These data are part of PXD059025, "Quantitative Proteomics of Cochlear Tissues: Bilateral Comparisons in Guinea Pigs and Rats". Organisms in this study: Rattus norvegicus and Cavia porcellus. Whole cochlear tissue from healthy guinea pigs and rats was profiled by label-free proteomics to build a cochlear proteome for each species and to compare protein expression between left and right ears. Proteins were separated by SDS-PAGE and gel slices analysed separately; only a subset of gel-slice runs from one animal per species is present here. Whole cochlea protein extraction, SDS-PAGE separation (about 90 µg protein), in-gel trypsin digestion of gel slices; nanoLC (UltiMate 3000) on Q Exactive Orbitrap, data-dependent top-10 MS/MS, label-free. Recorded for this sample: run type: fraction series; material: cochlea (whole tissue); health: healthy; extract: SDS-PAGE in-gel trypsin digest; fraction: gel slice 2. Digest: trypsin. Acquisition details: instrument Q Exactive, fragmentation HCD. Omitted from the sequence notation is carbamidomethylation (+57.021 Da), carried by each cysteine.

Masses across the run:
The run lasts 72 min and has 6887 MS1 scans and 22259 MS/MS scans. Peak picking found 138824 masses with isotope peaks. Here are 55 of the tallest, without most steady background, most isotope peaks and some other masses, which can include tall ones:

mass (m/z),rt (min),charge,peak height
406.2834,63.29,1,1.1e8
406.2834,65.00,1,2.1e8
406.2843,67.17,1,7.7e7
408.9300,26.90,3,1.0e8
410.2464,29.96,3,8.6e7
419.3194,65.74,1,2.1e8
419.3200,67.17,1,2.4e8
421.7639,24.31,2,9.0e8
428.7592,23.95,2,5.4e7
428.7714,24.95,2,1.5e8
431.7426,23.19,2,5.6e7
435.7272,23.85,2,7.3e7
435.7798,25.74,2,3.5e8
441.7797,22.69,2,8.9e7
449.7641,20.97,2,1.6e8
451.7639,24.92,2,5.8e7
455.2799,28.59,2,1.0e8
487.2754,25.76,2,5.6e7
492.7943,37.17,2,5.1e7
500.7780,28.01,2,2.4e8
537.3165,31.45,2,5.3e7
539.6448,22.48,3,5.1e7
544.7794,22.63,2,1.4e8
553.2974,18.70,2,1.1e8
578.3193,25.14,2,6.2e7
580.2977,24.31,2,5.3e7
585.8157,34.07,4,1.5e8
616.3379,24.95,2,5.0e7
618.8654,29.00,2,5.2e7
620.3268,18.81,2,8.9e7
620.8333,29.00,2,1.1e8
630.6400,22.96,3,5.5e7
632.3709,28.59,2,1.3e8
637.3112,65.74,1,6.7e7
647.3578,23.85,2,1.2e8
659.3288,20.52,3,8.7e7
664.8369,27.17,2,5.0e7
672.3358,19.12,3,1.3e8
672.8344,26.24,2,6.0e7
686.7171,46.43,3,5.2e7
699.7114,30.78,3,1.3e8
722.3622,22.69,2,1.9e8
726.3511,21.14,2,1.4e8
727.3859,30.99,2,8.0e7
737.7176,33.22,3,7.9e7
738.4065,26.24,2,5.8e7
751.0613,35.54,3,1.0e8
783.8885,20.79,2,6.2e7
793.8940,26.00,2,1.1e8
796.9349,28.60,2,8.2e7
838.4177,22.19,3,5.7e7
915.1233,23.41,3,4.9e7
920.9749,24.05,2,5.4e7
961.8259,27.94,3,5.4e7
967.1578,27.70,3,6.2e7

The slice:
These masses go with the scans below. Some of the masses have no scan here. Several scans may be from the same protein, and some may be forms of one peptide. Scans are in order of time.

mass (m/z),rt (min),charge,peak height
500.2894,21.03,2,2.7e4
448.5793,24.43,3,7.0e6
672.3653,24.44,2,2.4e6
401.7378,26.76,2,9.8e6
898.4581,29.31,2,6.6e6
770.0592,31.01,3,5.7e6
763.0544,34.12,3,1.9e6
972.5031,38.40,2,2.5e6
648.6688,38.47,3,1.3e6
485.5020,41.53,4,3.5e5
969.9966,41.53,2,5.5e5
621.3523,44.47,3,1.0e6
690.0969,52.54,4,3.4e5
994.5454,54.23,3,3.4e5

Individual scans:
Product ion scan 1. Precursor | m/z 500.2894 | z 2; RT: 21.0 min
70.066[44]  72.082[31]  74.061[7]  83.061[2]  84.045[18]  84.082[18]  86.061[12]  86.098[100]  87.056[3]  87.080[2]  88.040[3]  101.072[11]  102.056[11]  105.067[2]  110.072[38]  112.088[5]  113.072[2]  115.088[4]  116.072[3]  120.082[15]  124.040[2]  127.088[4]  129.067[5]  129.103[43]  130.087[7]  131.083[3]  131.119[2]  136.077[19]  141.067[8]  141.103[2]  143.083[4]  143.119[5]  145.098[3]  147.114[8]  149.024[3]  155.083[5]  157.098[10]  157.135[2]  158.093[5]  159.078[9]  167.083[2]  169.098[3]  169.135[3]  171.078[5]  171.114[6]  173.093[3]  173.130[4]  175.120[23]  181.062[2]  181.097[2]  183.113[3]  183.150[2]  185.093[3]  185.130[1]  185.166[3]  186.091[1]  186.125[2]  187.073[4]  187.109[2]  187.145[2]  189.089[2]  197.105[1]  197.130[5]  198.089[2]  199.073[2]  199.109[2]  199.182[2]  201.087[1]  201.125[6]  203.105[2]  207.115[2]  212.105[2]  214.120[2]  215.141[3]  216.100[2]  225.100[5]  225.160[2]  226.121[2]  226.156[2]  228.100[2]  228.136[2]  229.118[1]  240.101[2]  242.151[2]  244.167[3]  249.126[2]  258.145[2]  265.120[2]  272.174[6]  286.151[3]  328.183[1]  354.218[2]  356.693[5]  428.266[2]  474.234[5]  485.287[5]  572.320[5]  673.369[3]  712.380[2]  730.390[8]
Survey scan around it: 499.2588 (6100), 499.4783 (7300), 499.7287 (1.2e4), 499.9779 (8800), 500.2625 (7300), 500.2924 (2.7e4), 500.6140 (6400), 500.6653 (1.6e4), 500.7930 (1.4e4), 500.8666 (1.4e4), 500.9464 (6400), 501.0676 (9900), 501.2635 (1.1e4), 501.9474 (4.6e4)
Fragment annotation: {"70.07": "P immonium", "72.08": "V immonium", "74.06": "T immonium", "86.10": "L/I immonium", "112.09": "R-17 immonium", "127.09": "int GP-28", "129.10": "a2", "131.08": "int GT-28", "141.07": "int GT-18", "143.12": "int IG-28", "155.08": "int GP", "157.10": "b2", "158.09": "y1-17", "159.08": "int GT", "169.14": "int PV-28", "171.08": "int TS-18", "171.11": "int IG", "175.12": "y1", "189.09": "int TS", "197.13": "int PV", "212.11": "int GGP", "328.18": "y7-18^2+", "354.22": "y3-17", "356.69": "y8-18^2+", "428.27": "y4", "485.29": "y5", "572.32": "y6", "673.37": "y7", "712.38": "y8-18", "730.39": "y8"}
Proposed peptides:
1. GVIGTSGGPVR - 99%
Protein: Cochlin (Coch, A0ABK0LJ20)

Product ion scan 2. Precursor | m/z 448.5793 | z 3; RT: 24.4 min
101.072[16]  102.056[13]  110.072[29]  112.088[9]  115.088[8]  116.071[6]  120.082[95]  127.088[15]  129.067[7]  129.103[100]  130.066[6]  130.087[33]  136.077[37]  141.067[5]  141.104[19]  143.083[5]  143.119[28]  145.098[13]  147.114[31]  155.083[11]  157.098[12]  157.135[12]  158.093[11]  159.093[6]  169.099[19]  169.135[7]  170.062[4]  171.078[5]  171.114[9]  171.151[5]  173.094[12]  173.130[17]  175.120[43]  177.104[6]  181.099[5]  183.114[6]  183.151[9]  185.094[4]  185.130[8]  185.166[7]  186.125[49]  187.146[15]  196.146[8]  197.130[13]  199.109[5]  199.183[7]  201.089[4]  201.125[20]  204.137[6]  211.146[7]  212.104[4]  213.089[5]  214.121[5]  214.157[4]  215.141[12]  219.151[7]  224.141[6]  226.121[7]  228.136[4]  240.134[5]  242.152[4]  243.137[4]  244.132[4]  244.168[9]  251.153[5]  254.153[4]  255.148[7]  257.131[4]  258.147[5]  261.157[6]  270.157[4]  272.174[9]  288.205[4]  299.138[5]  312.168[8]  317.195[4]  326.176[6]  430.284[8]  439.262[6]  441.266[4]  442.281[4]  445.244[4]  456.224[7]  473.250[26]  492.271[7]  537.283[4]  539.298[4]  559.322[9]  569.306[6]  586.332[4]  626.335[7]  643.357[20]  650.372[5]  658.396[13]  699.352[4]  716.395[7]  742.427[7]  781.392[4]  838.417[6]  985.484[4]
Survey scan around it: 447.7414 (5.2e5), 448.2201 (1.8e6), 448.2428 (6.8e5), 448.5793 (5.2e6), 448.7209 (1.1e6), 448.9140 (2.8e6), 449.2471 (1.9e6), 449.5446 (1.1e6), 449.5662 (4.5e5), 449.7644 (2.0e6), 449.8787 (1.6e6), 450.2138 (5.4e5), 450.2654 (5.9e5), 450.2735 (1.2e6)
Fragment annotation: {"112.09": "R-17 immonium", "120.08": "F immonium", "129.10": "y1-18", "130.09": "y1-17", "147.11": "y1", "186.13": "a2", "214.12": "b2", "244.13": "y2-17", "261.16": "y2", "299.14": "int SPN", "445.24": "y4", "456.22": "int RDSP", "492.27": "y9^2+", "569.31": "int PIRDS", "699.35": "y6-17"}
Proposed peptides:
1. NVFGPIRDSPNK - 90%
Protein: Cochlin (Coch, A0ABK0LJ20)

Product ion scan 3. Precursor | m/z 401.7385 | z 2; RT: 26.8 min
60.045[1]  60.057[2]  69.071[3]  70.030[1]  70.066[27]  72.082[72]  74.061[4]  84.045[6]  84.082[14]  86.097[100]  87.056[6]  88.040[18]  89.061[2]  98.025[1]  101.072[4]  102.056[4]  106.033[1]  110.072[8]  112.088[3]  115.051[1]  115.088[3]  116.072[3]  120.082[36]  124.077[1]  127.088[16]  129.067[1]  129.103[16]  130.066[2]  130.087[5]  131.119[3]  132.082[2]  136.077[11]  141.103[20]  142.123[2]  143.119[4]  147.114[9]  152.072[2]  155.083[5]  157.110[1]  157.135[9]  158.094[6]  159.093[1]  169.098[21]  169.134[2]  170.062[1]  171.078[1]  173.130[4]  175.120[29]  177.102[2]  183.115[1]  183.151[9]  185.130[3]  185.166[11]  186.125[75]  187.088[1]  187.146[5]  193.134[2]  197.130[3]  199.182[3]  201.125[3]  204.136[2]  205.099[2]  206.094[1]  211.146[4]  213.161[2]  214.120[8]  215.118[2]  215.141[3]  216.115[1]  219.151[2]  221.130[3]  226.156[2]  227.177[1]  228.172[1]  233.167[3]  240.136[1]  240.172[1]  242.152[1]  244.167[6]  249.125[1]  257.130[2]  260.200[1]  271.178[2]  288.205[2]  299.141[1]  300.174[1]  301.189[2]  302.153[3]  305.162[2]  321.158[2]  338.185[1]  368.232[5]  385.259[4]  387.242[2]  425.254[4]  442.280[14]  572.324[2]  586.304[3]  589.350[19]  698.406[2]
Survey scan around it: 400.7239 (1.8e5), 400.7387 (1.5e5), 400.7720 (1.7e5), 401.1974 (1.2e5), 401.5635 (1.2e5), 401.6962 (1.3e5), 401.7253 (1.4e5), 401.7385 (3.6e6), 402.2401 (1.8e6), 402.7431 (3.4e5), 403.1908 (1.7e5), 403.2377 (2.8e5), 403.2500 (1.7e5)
Fragment annotation: {"70.07": "P immonium", "72.08": "V immonium", "86.10": "L/I immonium", "87.06": "a1", "112.09": "R-17 immonium", "120.08": "F immonium", "127.09": "int GP-28", "155.08": "int GP", "157.11": "y1-18", "158.09": "y1-17", "175.12": "y1", "177.10": "int FG-28", "183.15": "int PI-28", "186.13": "a2", "205.10": "int FG", "211.15": "int PI", "214.12": "b2", "271.18": "y2-17", "288.21": "y2", "302.15": "int FGP", "368.23": "y3-17", "385.26": "y3", "425.25": "y4-17", "442.28": "y4", "572.32": "y5-17", "589.35": "y5"}
Proposed peptides:
1. NVFGPIR - 99%
Protein: Cochlin (Coch, A0ABK0LJ20)

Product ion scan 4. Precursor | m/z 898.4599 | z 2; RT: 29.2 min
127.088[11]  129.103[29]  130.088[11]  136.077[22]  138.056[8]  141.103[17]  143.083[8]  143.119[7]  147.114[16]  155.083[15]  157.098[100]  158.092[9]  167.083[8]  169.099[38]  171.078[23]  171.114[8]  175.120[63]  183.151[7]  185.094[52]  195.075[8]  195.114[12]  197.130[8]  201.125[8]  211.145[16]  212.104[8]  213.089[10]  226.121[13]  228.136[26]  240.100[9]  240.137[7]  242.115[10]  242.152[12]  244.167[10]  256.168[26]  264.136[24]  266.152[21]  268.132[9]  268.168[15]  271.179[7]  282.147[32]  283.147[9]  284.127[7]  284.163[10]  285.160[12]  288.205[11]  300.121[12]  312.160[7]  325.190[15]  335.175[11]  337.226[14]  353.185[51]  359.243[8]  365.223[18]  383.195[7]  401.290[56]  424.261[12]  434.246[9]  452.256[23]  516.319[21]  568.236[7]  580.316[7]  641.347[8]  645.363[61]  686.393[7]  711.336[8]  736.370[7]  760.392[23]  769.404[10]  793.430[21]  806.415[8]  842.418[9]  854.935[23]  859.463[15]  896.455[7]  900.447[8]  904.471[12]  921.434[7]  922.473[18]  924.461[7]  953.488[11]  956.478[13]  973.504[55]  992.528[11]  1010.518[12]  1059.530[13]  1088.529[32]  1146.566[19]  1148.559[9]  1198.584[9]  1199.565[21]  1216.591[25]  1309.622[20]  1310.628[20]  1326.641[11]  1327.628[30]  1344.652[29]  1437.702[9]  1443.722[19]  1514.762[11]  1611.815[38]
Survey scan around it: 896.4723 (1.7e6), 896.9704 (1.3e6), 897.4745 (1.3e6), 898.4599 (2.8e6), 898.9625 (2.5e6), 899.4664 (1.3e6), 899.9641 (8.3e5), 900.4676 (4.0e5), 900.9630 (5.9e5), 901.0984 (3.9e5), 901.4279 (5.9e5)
Fragment annotation: {"141.10": "int PA-28", "143.12": "int AV-28", "157.10": "a2", "158.09": "y1-17", "167.08": "b2-18", "169.10": "int PA", "171.11": "int AV", "175.12": "y1", "185.09": "b2", "195.11": "int PP", "228.14": "int VQ", "264.14": "b3-18", "266.15": "int PPA", "268.17": "int PAV", "271.18": "y2-17", "282.15": "b3", "288.21": "y2", "325.19": "a4", "335.18": "b4-18", "353.19": "b4", "365.22": "int PPAV", "401.29": "y3", "424.26": "a5", "434.25": "b5-18", "452.26": "b5", "516.32": "y4", "580.32": "b6", "645.36": "y5", "760.39": "y6", "806.42": "y14^2+", "854.94": "y15^2+", "859.46": "y7", "956.48": "y8-17", "973.50": "y8", "1088.53": "y9", "1198.58": "y10-18", "1199.57": "y10-17", "1216.59": "y10", "1326.64": "y11-18", "1327.63": "y11-17", "1344.65": "y11", "1443.72": "y12", "1514.76": "y13", "1611.82": "y14"}
Proposed peptides:
1. SPPAVQQDNVDEDLIR - 99%
Protein: Ubiquitin-like modifier-activating enzyme 1 (Uba1, Q5U300)

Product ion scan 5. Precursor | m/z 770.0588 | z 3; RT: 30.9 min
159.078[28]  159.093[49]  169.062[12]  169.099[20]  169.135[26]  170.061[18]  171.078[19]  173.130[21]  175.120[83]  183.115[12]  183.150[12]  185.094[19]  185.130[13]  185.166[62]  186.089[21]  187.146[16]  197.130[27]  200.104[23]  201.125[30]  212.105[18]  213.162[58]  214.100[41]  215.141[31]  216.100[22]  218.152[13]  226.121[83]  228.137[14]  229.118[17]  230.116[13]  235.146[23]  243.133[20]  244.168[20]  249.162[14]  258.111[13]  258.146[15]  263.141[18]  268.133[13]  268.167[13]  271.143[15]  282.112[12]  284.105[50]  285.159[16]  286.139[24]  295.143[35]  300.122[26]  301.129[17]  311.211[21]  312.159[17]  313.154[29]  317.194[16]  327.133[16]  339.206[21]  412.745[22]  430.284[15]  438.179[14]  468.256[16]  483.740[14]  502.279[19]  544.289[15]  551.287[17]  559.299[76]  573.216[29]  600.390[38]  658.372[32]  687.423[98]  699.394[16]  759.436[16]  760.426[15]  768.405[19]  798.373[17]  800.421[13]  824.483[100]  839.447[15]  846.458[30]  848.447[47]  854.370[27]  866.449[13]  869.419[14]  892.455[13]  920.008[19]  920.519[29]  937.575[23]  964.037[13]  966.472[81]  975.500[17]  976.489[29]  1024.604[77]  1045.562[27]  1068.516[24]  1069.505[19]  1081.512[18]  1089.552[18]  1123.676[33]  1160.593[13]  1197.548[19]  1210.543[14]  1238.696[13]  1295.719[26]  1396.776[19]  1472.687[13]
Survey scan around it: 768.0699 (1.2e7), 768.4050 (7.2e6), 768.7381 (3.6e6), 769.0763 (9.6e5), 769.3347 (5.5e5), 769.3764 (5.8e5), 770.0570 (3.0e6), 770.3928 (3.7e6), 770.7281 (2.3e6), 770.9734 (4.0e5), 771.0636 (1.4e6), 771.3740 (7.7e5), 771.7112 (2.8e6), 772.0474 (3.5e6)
Fragment annotation: {"159.09": "W immonium", "175.12": "y1", "216.10": "int GAS", "226.12": "int PGA", "258.15": "int SGI", "282.11": "int PSD-18", "284.11": "b2-17", "300.12": "int PSD", "301.13": "b2", "313.15": "int PGAS", "317.19": "y3", "412.75": "y8^2+", "430.28": "y4", "438.18": "b4-17", "600.39": "y6", "687.42": "y7", "824.48": "y8", "839.45": "y17-18^2+", "848.45": "y17^2+", "937.58": "y9", "1024.60": "y10", "1123.68": "y11", "1238.70": "y12", "1295.72": "y13", "1396.78": "y14"}
Proposed peptides:
1. WNPGASPSDTGDVSIHSGIIAAR - 99%
Protein: Glycogen debranching enzyme (Agl, A6HVA9)

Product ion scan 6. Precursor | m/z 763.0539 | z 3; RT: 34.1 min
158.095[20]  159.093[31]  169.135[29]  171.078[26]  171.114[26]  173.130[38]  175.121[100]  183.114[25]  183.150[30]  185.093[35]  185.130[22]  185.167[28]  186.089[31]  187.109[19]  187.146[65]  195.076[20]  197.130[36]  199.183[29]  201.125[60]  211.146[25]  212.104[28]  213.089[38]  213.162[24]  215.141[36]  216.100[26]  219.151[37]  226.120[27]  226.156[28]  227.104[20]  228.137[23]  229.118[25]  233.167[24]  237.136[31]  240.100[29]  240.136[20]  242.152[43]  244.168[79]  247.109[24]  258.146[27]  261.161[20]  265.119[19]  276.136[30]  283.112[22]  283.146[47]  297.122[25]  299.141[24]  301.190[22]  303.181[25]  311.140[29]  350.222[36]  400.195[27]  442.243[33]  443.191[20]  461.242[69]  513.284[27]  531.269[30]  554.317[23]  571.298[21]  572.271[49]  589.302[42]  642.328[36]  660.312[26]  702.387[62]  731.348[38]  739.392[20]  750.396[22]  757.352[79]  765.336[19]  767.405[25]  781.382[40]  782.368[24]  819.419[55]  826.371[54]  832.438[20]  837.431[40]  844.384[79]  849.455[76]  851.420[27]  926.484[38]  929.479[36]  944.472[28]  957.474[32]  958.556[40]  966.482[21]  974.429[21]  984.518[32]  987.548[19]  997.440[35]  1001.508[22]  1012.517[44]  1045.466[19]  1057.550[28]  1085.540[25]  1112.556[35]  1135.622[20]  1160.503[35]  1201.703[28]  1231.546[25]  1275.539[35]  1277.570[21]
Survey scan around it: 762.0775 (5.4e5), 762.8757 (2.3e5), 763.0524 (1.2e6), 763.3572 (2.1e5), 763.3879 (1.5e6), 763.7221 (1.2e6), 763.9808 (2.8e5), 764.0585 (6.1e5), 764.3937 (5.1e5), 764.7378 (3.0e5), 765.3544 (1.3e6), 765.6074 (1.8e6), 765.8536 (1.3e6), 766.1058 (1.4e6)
Fragment annotation: {"237.14": "b2", "258.15": "y2-18", "350.22": "b3", "461.24": "y4", "571.30": "y5-18", "572.27": "y5-17", "589.30": "y5", "702.39": "y6", "750.40": "b7", "819.42": "b8-18", "832.44": "y7-17", "837.43": "b8", "849.46": "y7", "966.48": "b9-18", "1012.52": "y8", "1085.54": "y18-18^2+", "1112.56": "b10"}
Proposed peptides:
1. VHLQQSGSFQYYFLQGQEK - 99%
Protein: Glycogen debranching enzyme (Agl, A6HVA9)

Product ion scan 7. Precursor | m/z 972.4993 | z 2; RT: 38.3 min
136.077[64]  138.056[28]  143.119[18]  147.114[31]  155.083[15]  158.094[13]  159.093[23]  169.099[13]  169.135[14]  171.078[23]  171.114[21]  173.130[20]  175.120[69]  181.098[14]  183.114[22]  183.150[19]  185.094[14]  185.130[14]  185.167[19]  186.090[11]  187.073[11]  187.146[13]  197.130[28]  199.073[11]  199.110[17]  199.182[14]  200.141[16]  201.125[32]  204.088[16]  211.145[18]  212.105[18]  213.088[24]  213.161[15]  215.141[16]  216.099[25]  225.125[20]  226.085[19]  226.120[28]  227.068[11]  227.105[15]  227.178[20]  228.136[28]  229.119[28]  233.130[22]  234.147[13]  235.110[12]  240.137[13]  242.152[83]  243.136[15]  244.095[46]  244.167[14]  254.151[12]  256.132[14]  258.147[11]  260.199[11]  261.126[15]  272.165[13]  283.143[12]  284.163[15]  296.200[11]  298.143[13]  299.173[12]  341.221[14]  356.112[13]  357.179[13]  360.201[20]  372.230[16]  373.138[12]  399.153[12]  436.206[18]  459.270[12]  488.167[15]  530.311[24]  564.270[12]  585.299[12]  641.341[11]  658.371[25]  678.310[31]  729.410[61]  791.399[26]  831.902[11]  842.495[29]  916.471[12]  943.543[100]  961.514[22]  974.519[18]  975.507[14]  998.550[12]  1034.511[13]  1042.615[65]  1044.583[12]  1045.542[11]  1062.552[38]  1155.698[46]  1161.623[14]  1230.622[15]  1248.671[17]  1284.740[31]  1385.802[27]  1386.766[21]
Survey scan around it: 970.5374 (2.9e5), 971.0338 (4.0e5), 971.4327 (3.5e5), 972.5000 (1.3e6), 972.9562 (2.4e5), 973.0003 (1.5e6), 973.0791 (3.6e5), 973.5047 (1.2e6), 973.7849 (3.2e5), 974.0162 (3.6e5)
Fragment annotation: {"158.09": "y1-17", "175.12": "y1", "216.10": "a2", "226.09": "b2-18", "227.07": "b2-17", "244.10": "b2", "299.17": "int QAV", "356.11": "b3-17", "360.20": "y3", "373.14": "b3", "459.27": "y4", "488.17": "b4", "530.31": "y5", "641.34": "y6-17", "658.37": "y6", "729.41": "y7", "842.50": "y8", "943.54": "y9", "1042.62": "y10", "1155.70": "y11", "1284.74": "y12", "1385.80": "y13"}
Proposed peptides:
1. NEEDATELVTLAQAVNAR - 99%
Protein: Ubiquitin-like modifier-activating enzyme 1 (Uba1, Q5U300)

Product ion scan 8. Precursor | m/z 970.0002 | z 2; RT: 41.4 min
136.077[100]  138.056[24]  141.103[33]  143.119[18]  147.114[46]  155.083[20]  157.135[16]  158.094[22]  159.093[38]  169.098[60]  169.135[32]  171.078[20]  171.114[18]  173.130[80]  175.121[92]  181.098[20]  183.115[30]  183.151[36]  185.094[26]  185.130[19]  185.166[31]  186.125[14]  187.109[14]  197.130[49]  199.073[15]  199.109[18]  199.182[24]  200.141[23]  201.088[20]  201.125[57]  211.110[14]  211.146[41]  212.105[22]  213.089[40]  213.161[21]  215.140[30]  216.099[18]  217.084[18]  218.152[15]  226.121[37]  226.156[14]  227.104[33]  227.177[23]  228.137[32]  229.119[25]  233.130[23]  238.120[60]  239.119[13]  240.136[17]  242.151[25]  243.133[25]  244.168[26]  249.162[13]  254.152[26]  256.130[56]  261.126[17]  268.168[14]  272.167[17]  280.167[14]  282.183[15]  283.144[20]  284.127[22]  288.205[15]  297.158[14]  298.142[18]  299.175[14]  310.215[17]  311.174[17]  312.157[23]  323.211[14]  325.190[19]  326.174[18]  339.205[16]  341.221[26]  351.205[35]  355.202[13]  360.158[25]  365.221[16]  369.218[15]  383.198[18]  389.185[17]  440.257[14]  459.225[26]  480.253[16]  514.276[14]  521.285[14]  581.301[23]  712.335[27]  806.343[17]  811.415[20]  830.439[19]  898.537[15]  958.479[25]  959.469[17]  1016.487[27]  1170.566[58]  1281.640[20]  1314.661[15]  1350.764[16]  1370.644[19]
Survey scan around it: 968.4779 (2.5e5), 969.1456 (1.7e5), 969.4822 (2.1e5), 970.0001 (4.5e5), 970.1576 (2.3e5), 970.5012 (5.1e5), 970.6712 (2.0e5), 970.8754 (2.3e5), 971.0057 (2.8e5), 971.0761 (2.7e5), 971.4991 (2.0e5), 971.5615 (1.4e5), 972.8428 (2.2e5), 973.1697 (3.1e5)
Fragment annotation: {"147.11": "y1", "173.13": "a2", "183.12": "b2-18", "200.14": "y2-18", "201.13": "b2", "218.15": "y2", "280.17": "b3-18", "341.22": "a4", "351.21": "b4-18", "365.22": "y3", "369.22": "b4", "480.25": "y4", "581.30": "y5", "712.34": "y6", "811.42": "y7", "958.48": "y8", "1170.57": "y10", "1370.64": "y12"}
Proposed peptides:
1. SLPASLAEPDFVMTDFAK - 99%
Protein: Ubiquitin-like modifier-activating enzyme 1 (Uba1, Q5U300)

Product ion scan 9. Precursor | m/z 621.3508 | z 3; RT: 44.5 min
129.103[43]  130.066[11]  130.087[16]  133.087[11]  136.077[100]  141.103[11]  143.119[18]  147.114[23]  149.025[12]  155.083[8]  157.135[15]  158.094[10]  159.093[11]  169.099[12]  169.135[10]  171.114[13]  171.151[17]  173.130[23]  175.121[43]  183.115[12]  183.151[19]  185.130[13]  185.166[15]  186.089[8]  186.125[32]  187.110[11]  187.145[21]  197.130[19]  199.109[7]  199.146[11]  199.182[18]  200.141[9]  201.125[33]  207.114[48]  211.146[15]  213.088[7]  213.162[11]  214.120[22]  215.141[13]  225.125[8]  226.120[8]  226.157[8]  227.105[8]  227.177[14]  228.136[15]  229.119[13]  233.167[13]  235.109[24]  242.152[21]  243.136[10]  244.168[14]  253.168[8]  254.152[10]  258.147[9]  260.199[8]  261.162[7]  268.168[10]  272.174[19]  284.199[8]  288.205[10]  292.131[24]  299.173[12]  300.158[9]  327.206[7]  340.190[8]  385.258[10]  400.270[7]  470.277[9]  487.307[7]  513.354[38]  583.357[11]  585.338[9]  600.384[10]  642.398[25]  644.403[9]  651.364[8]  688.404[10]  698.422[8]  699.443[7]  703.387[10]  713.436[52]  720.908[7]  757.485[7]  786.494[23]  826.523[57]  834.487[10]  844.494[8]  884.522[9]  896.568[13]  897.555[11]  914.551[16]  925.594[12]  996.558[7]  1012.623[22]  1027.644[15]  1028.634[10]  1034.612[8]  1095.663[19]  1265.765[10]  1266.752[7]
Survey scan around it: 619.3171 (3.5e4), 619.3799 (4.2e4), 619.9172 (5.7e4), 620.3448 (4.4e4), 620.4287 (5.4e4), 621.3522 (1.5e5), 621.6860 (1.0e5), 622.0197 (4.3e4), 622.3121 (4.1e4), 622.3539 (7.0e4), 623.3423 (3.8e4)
Fragment annotation: {"129.10": "y1-18", "130.09": "y1-17", "136.08": "Y immonium", "147.11": "y1", "207.11": "a2", "226.16": "y2-18", "235.11": "b2", "242.15": "int AGL", "244.17": "y2", "284.20": "int VLA", "292.13": "b3", "299.17": "int GLQ", "400.27": "y3", "470.28": "int AEIR", "513.35": "y4", "642.40": "y5", "703.39": "b7", "713.44": "y6", "720.91": "y13-17^2+", "826.52": "y7", "925.59": "y8", "1012.62": "y9", "1095.66": "y10-64", "1265.77": "y12-64"}
Proposed peptides:
1. YAGLQGLM(ox)SVLAEIRPK - 99%
Protein: Glycogen debranching enzyme (Agl, A6HVA9)

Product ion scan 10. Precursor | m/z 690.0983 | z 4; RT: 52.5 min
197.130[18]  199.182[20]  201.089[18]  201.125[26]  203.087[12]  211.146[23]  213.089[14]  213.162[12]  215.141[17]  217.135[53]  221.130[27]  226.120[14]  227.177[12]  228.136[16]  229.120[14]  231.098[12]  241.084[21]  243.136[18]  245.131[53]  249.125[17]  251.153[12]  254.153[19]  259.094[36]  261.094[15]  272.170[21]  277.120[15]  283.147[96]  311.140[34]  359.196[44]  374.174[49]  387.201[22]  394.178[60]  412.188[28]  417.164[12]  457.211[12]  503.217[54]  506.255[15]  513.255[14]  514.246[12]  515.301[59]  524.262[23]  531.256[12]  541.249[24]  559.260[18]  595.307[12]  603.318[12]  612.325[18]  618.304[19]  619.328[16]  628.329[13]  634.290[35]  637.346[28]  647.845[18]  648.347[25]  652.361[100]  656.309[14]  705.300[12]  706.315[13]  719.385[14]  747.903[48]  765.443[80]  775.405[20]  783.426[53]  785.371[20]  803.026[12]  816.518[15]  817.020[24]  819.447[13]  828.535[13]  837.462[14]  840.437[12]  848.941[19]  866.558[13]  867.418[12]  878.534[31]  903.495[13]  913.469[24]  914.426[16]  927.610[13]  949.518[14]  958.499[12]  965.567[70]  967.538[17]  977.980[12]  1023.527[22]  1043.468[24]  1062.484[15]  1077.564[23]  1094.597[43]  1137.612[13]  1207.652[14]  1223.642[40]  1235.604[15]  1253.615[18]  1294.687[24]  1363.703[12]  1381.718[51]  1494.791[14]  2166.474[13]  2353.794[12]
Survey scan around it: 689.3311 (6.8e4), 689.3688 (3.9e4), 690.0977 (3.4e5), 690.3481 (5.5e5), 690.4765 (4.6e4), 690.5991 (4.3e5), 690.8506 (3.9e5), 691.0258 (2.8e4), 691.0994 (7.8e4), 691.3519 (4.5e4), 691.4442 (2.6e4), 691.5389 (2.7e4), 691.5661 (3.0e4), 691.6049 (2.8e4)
Fragment annotation: {"199.18": "int LL-28", "201.09": "int AE", "201.13": "int LS", "203.09": "int MA", "213.09": "int PD", "217.14": "int FP-28", "221.13": "int FT-28", "227.18": "int LL", "231.10": "int EE-28", "241.08": "int EE-18", "245.13": "int FP", "249.13": "int FT", "251.15": "int LH", "259.09": "int EE", "261.09": "int EM", "277.12": "int FE", "283.15": "a2", "311.14": "b2", "359.20": "y3", "374.17": "int PFE", "394.18": "b3-18", "412.19": "b3", "417.16": "int SAEE", "503.22": "int PFEE", "515.30": "y4", "541.25": "b4-18", "559.26": "b4", "603.32": "y10-18^2+", "612.33": "y10^2+", "647.85": "y11^2+", "648.35": "y11^2+ isotope", "652.36": "y5", "656.31": "b5", "705.30": "int PFEEMA", "747.90": "y13^2+", "765.44": "y6", "783.43": "y14^2+", "785.37": "b6-18", "840.44": "y15-17^2+", "848.94": "y15^2+", "878.53": "y7", "913.47": "y16^2+", "914.43": "b7-18", "965.57": "y8", "977.98": "y17^2+", "1043.47": "b8-18", "1077.56": "y9-17", "1094.60": "y9", "1223.64": "y10", "1294.69": "y11", "1363.70": "y12-18", "1381.72": "y12", "1494.79": "y13"}
Proposed peptides:
1. YFTFPFEEMALSAEESLLHRPDK - 99%
Protein: Glycogen debranching enzyme (Agl, A6HVA9)

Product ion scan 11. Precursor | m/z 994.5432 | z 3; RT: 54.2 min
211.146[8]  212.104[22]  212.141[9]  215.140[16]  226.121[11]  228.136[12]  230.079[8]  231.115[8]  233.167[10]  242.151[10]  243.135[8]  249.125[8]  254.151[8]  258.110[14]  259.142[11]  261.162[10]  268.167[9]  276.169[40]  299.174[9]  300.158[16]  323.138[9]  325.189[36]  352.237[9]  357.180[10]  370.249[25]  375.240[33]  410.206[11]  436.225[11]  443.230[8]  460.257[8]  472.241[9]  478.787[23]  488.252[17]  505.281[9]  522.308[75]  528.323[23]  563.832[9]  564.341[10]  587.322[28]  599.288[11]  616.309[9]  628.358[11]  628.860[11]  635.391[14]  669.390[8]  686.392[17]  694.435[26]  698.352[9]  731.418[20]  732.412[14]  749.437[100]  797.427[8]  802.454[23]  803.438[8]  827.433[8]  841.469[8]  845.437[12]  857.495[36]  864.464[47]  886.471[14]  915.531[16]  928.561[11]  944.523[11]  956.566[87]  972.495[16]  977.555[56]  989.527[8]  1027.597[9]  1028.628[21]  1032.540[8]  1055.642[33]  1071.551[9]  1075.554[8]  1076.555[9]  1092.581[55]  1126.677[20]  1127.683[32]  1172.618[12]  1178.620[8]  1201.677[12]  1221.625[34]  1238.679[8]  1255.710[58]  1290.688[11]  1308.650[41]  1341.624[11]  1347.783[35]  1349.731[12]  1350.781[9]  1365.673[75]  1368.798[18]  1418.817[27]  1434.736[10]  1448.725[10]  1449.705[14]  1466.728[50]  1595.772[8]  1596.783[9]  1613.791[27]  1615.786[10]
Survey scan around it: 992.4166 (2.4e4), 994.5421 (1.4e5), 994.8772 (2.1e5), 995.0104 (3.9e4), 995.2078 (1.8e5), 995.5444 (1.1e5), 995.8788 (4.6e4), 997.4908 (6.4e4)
Fragment annotation: {"212.10": "int PN", "215.14": "int EL-28", "226.12": "int QP", "228.14": "int NL", "230.08": "int DN", "231.12": "int FT-18", "233.17": "int LF-28", "242.15": "int LQ", "243.14": "int EL", "249.13": "int FT", "259.14": "y2-17", "261.16": "int LF", "276.17": "y2", "300.16": "int VAE", "325.19": "int PNL", "352.24": "b3-18", "370.25": "b3", "375.24": "y3", "478.79": "b8^2+", "488.25": "int PNLY", "505.28": "y4-17", "522.31": "y4", "528.32": "b9^2+", "563.83": "b10^2+", "587.32": "int PNLYV", "628.36": "b11^2+", "628.86": "b11^2+ isotope", "635.39": "y5", "686.39": "int PNLYVV", "694.44": "b6", "731.42": "y6-18", "732.41": "y6-17", "749.44": "y6", "857.50": "b7", "864.46": "y7", "956.57": "b8", "977.56": "y8", "1055.64": "b9", "1075.55": "y9-17", "1076.56": "y9-17 isotope", "1092.58": "y9", "1126.68": "b10", "1221.63": "y10", "1238.68": "b11-17", "1255.71": "b11", "1308.65": "y11", "1350.78": "b12-18", "1365.67": "y12", "1368.80": "b12", "1448.73": "y13-18", "1449.71": "y13-17", "1466.73": "y13", "1595.77": "y14-18", "1596.78": "y14-17", "1613.79": "y14"}
Proposed peptides:
1. KLQPNLYVVAELFTGSEDLDNIFVTR - 99%
Protein: Glycogen debranching enzyme (Agl, A6HVA9)

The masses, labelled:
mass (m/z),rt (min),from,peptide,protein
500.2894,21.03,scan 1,GVIGTSGGPVR,Coch
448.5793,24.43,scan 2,NVFGPIRDSPNK,Coch
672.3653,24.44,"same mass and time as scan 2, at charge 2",NVFGPIRDSPNK,Coch
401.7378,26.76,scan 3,NVFGPIR,Coch
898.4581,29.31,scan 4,SPPAVQQDNVDEDLIR,Uba1
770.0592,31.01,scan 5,WNPGASPSDTGDVSIHSGIIAAR,Agl
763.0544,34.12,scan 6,VHLQQSGSFQYYFLQGQEK,Agl
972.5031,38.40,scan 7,NEEDATELVTLAQAVNAR,Uba1
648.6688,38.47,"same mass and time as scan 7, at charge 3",NEEDATELVTLAQAVNAR,Uba1
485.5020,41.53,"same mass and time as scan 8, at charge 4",SLPASLAEPDFVMTDFAK,Uba1
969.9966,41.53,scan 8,SLPASLAEPDFVMTDFAK,Uba1
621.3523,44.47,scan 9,YAGLQGLM(ox)SVLAEIRPK,Agl
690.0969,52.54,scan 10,YFTFPFEEMALSAEESLLHRPDK,Agl
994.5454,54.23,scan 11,KLQPNLYVVAELFTGSEDLDNIFVTR,Agl

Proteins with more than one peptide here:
- Scans 1, 2 and 3: 3 peptides of Cochlin (Coch, A0ABK0LJ20). These scans cover residues 106-116 and 481-492 of its 575 residues.
- Scans 4, 7 and 8: 3 peptides of Ubiquitin-like modifier-activating enzyme 1 (Uba1, Q5U300). These scans cover residues 305-322 and 351-384 of its 1058 residues.
- Scans 5, 6, 9, 10 and 11: 5 peptides of Glycogen debranching enzyme (Agl, A6HVA9). These scans cover residues 83-101, 429-451, 545-570, 680-702 and 933-949 of its 1532 residues.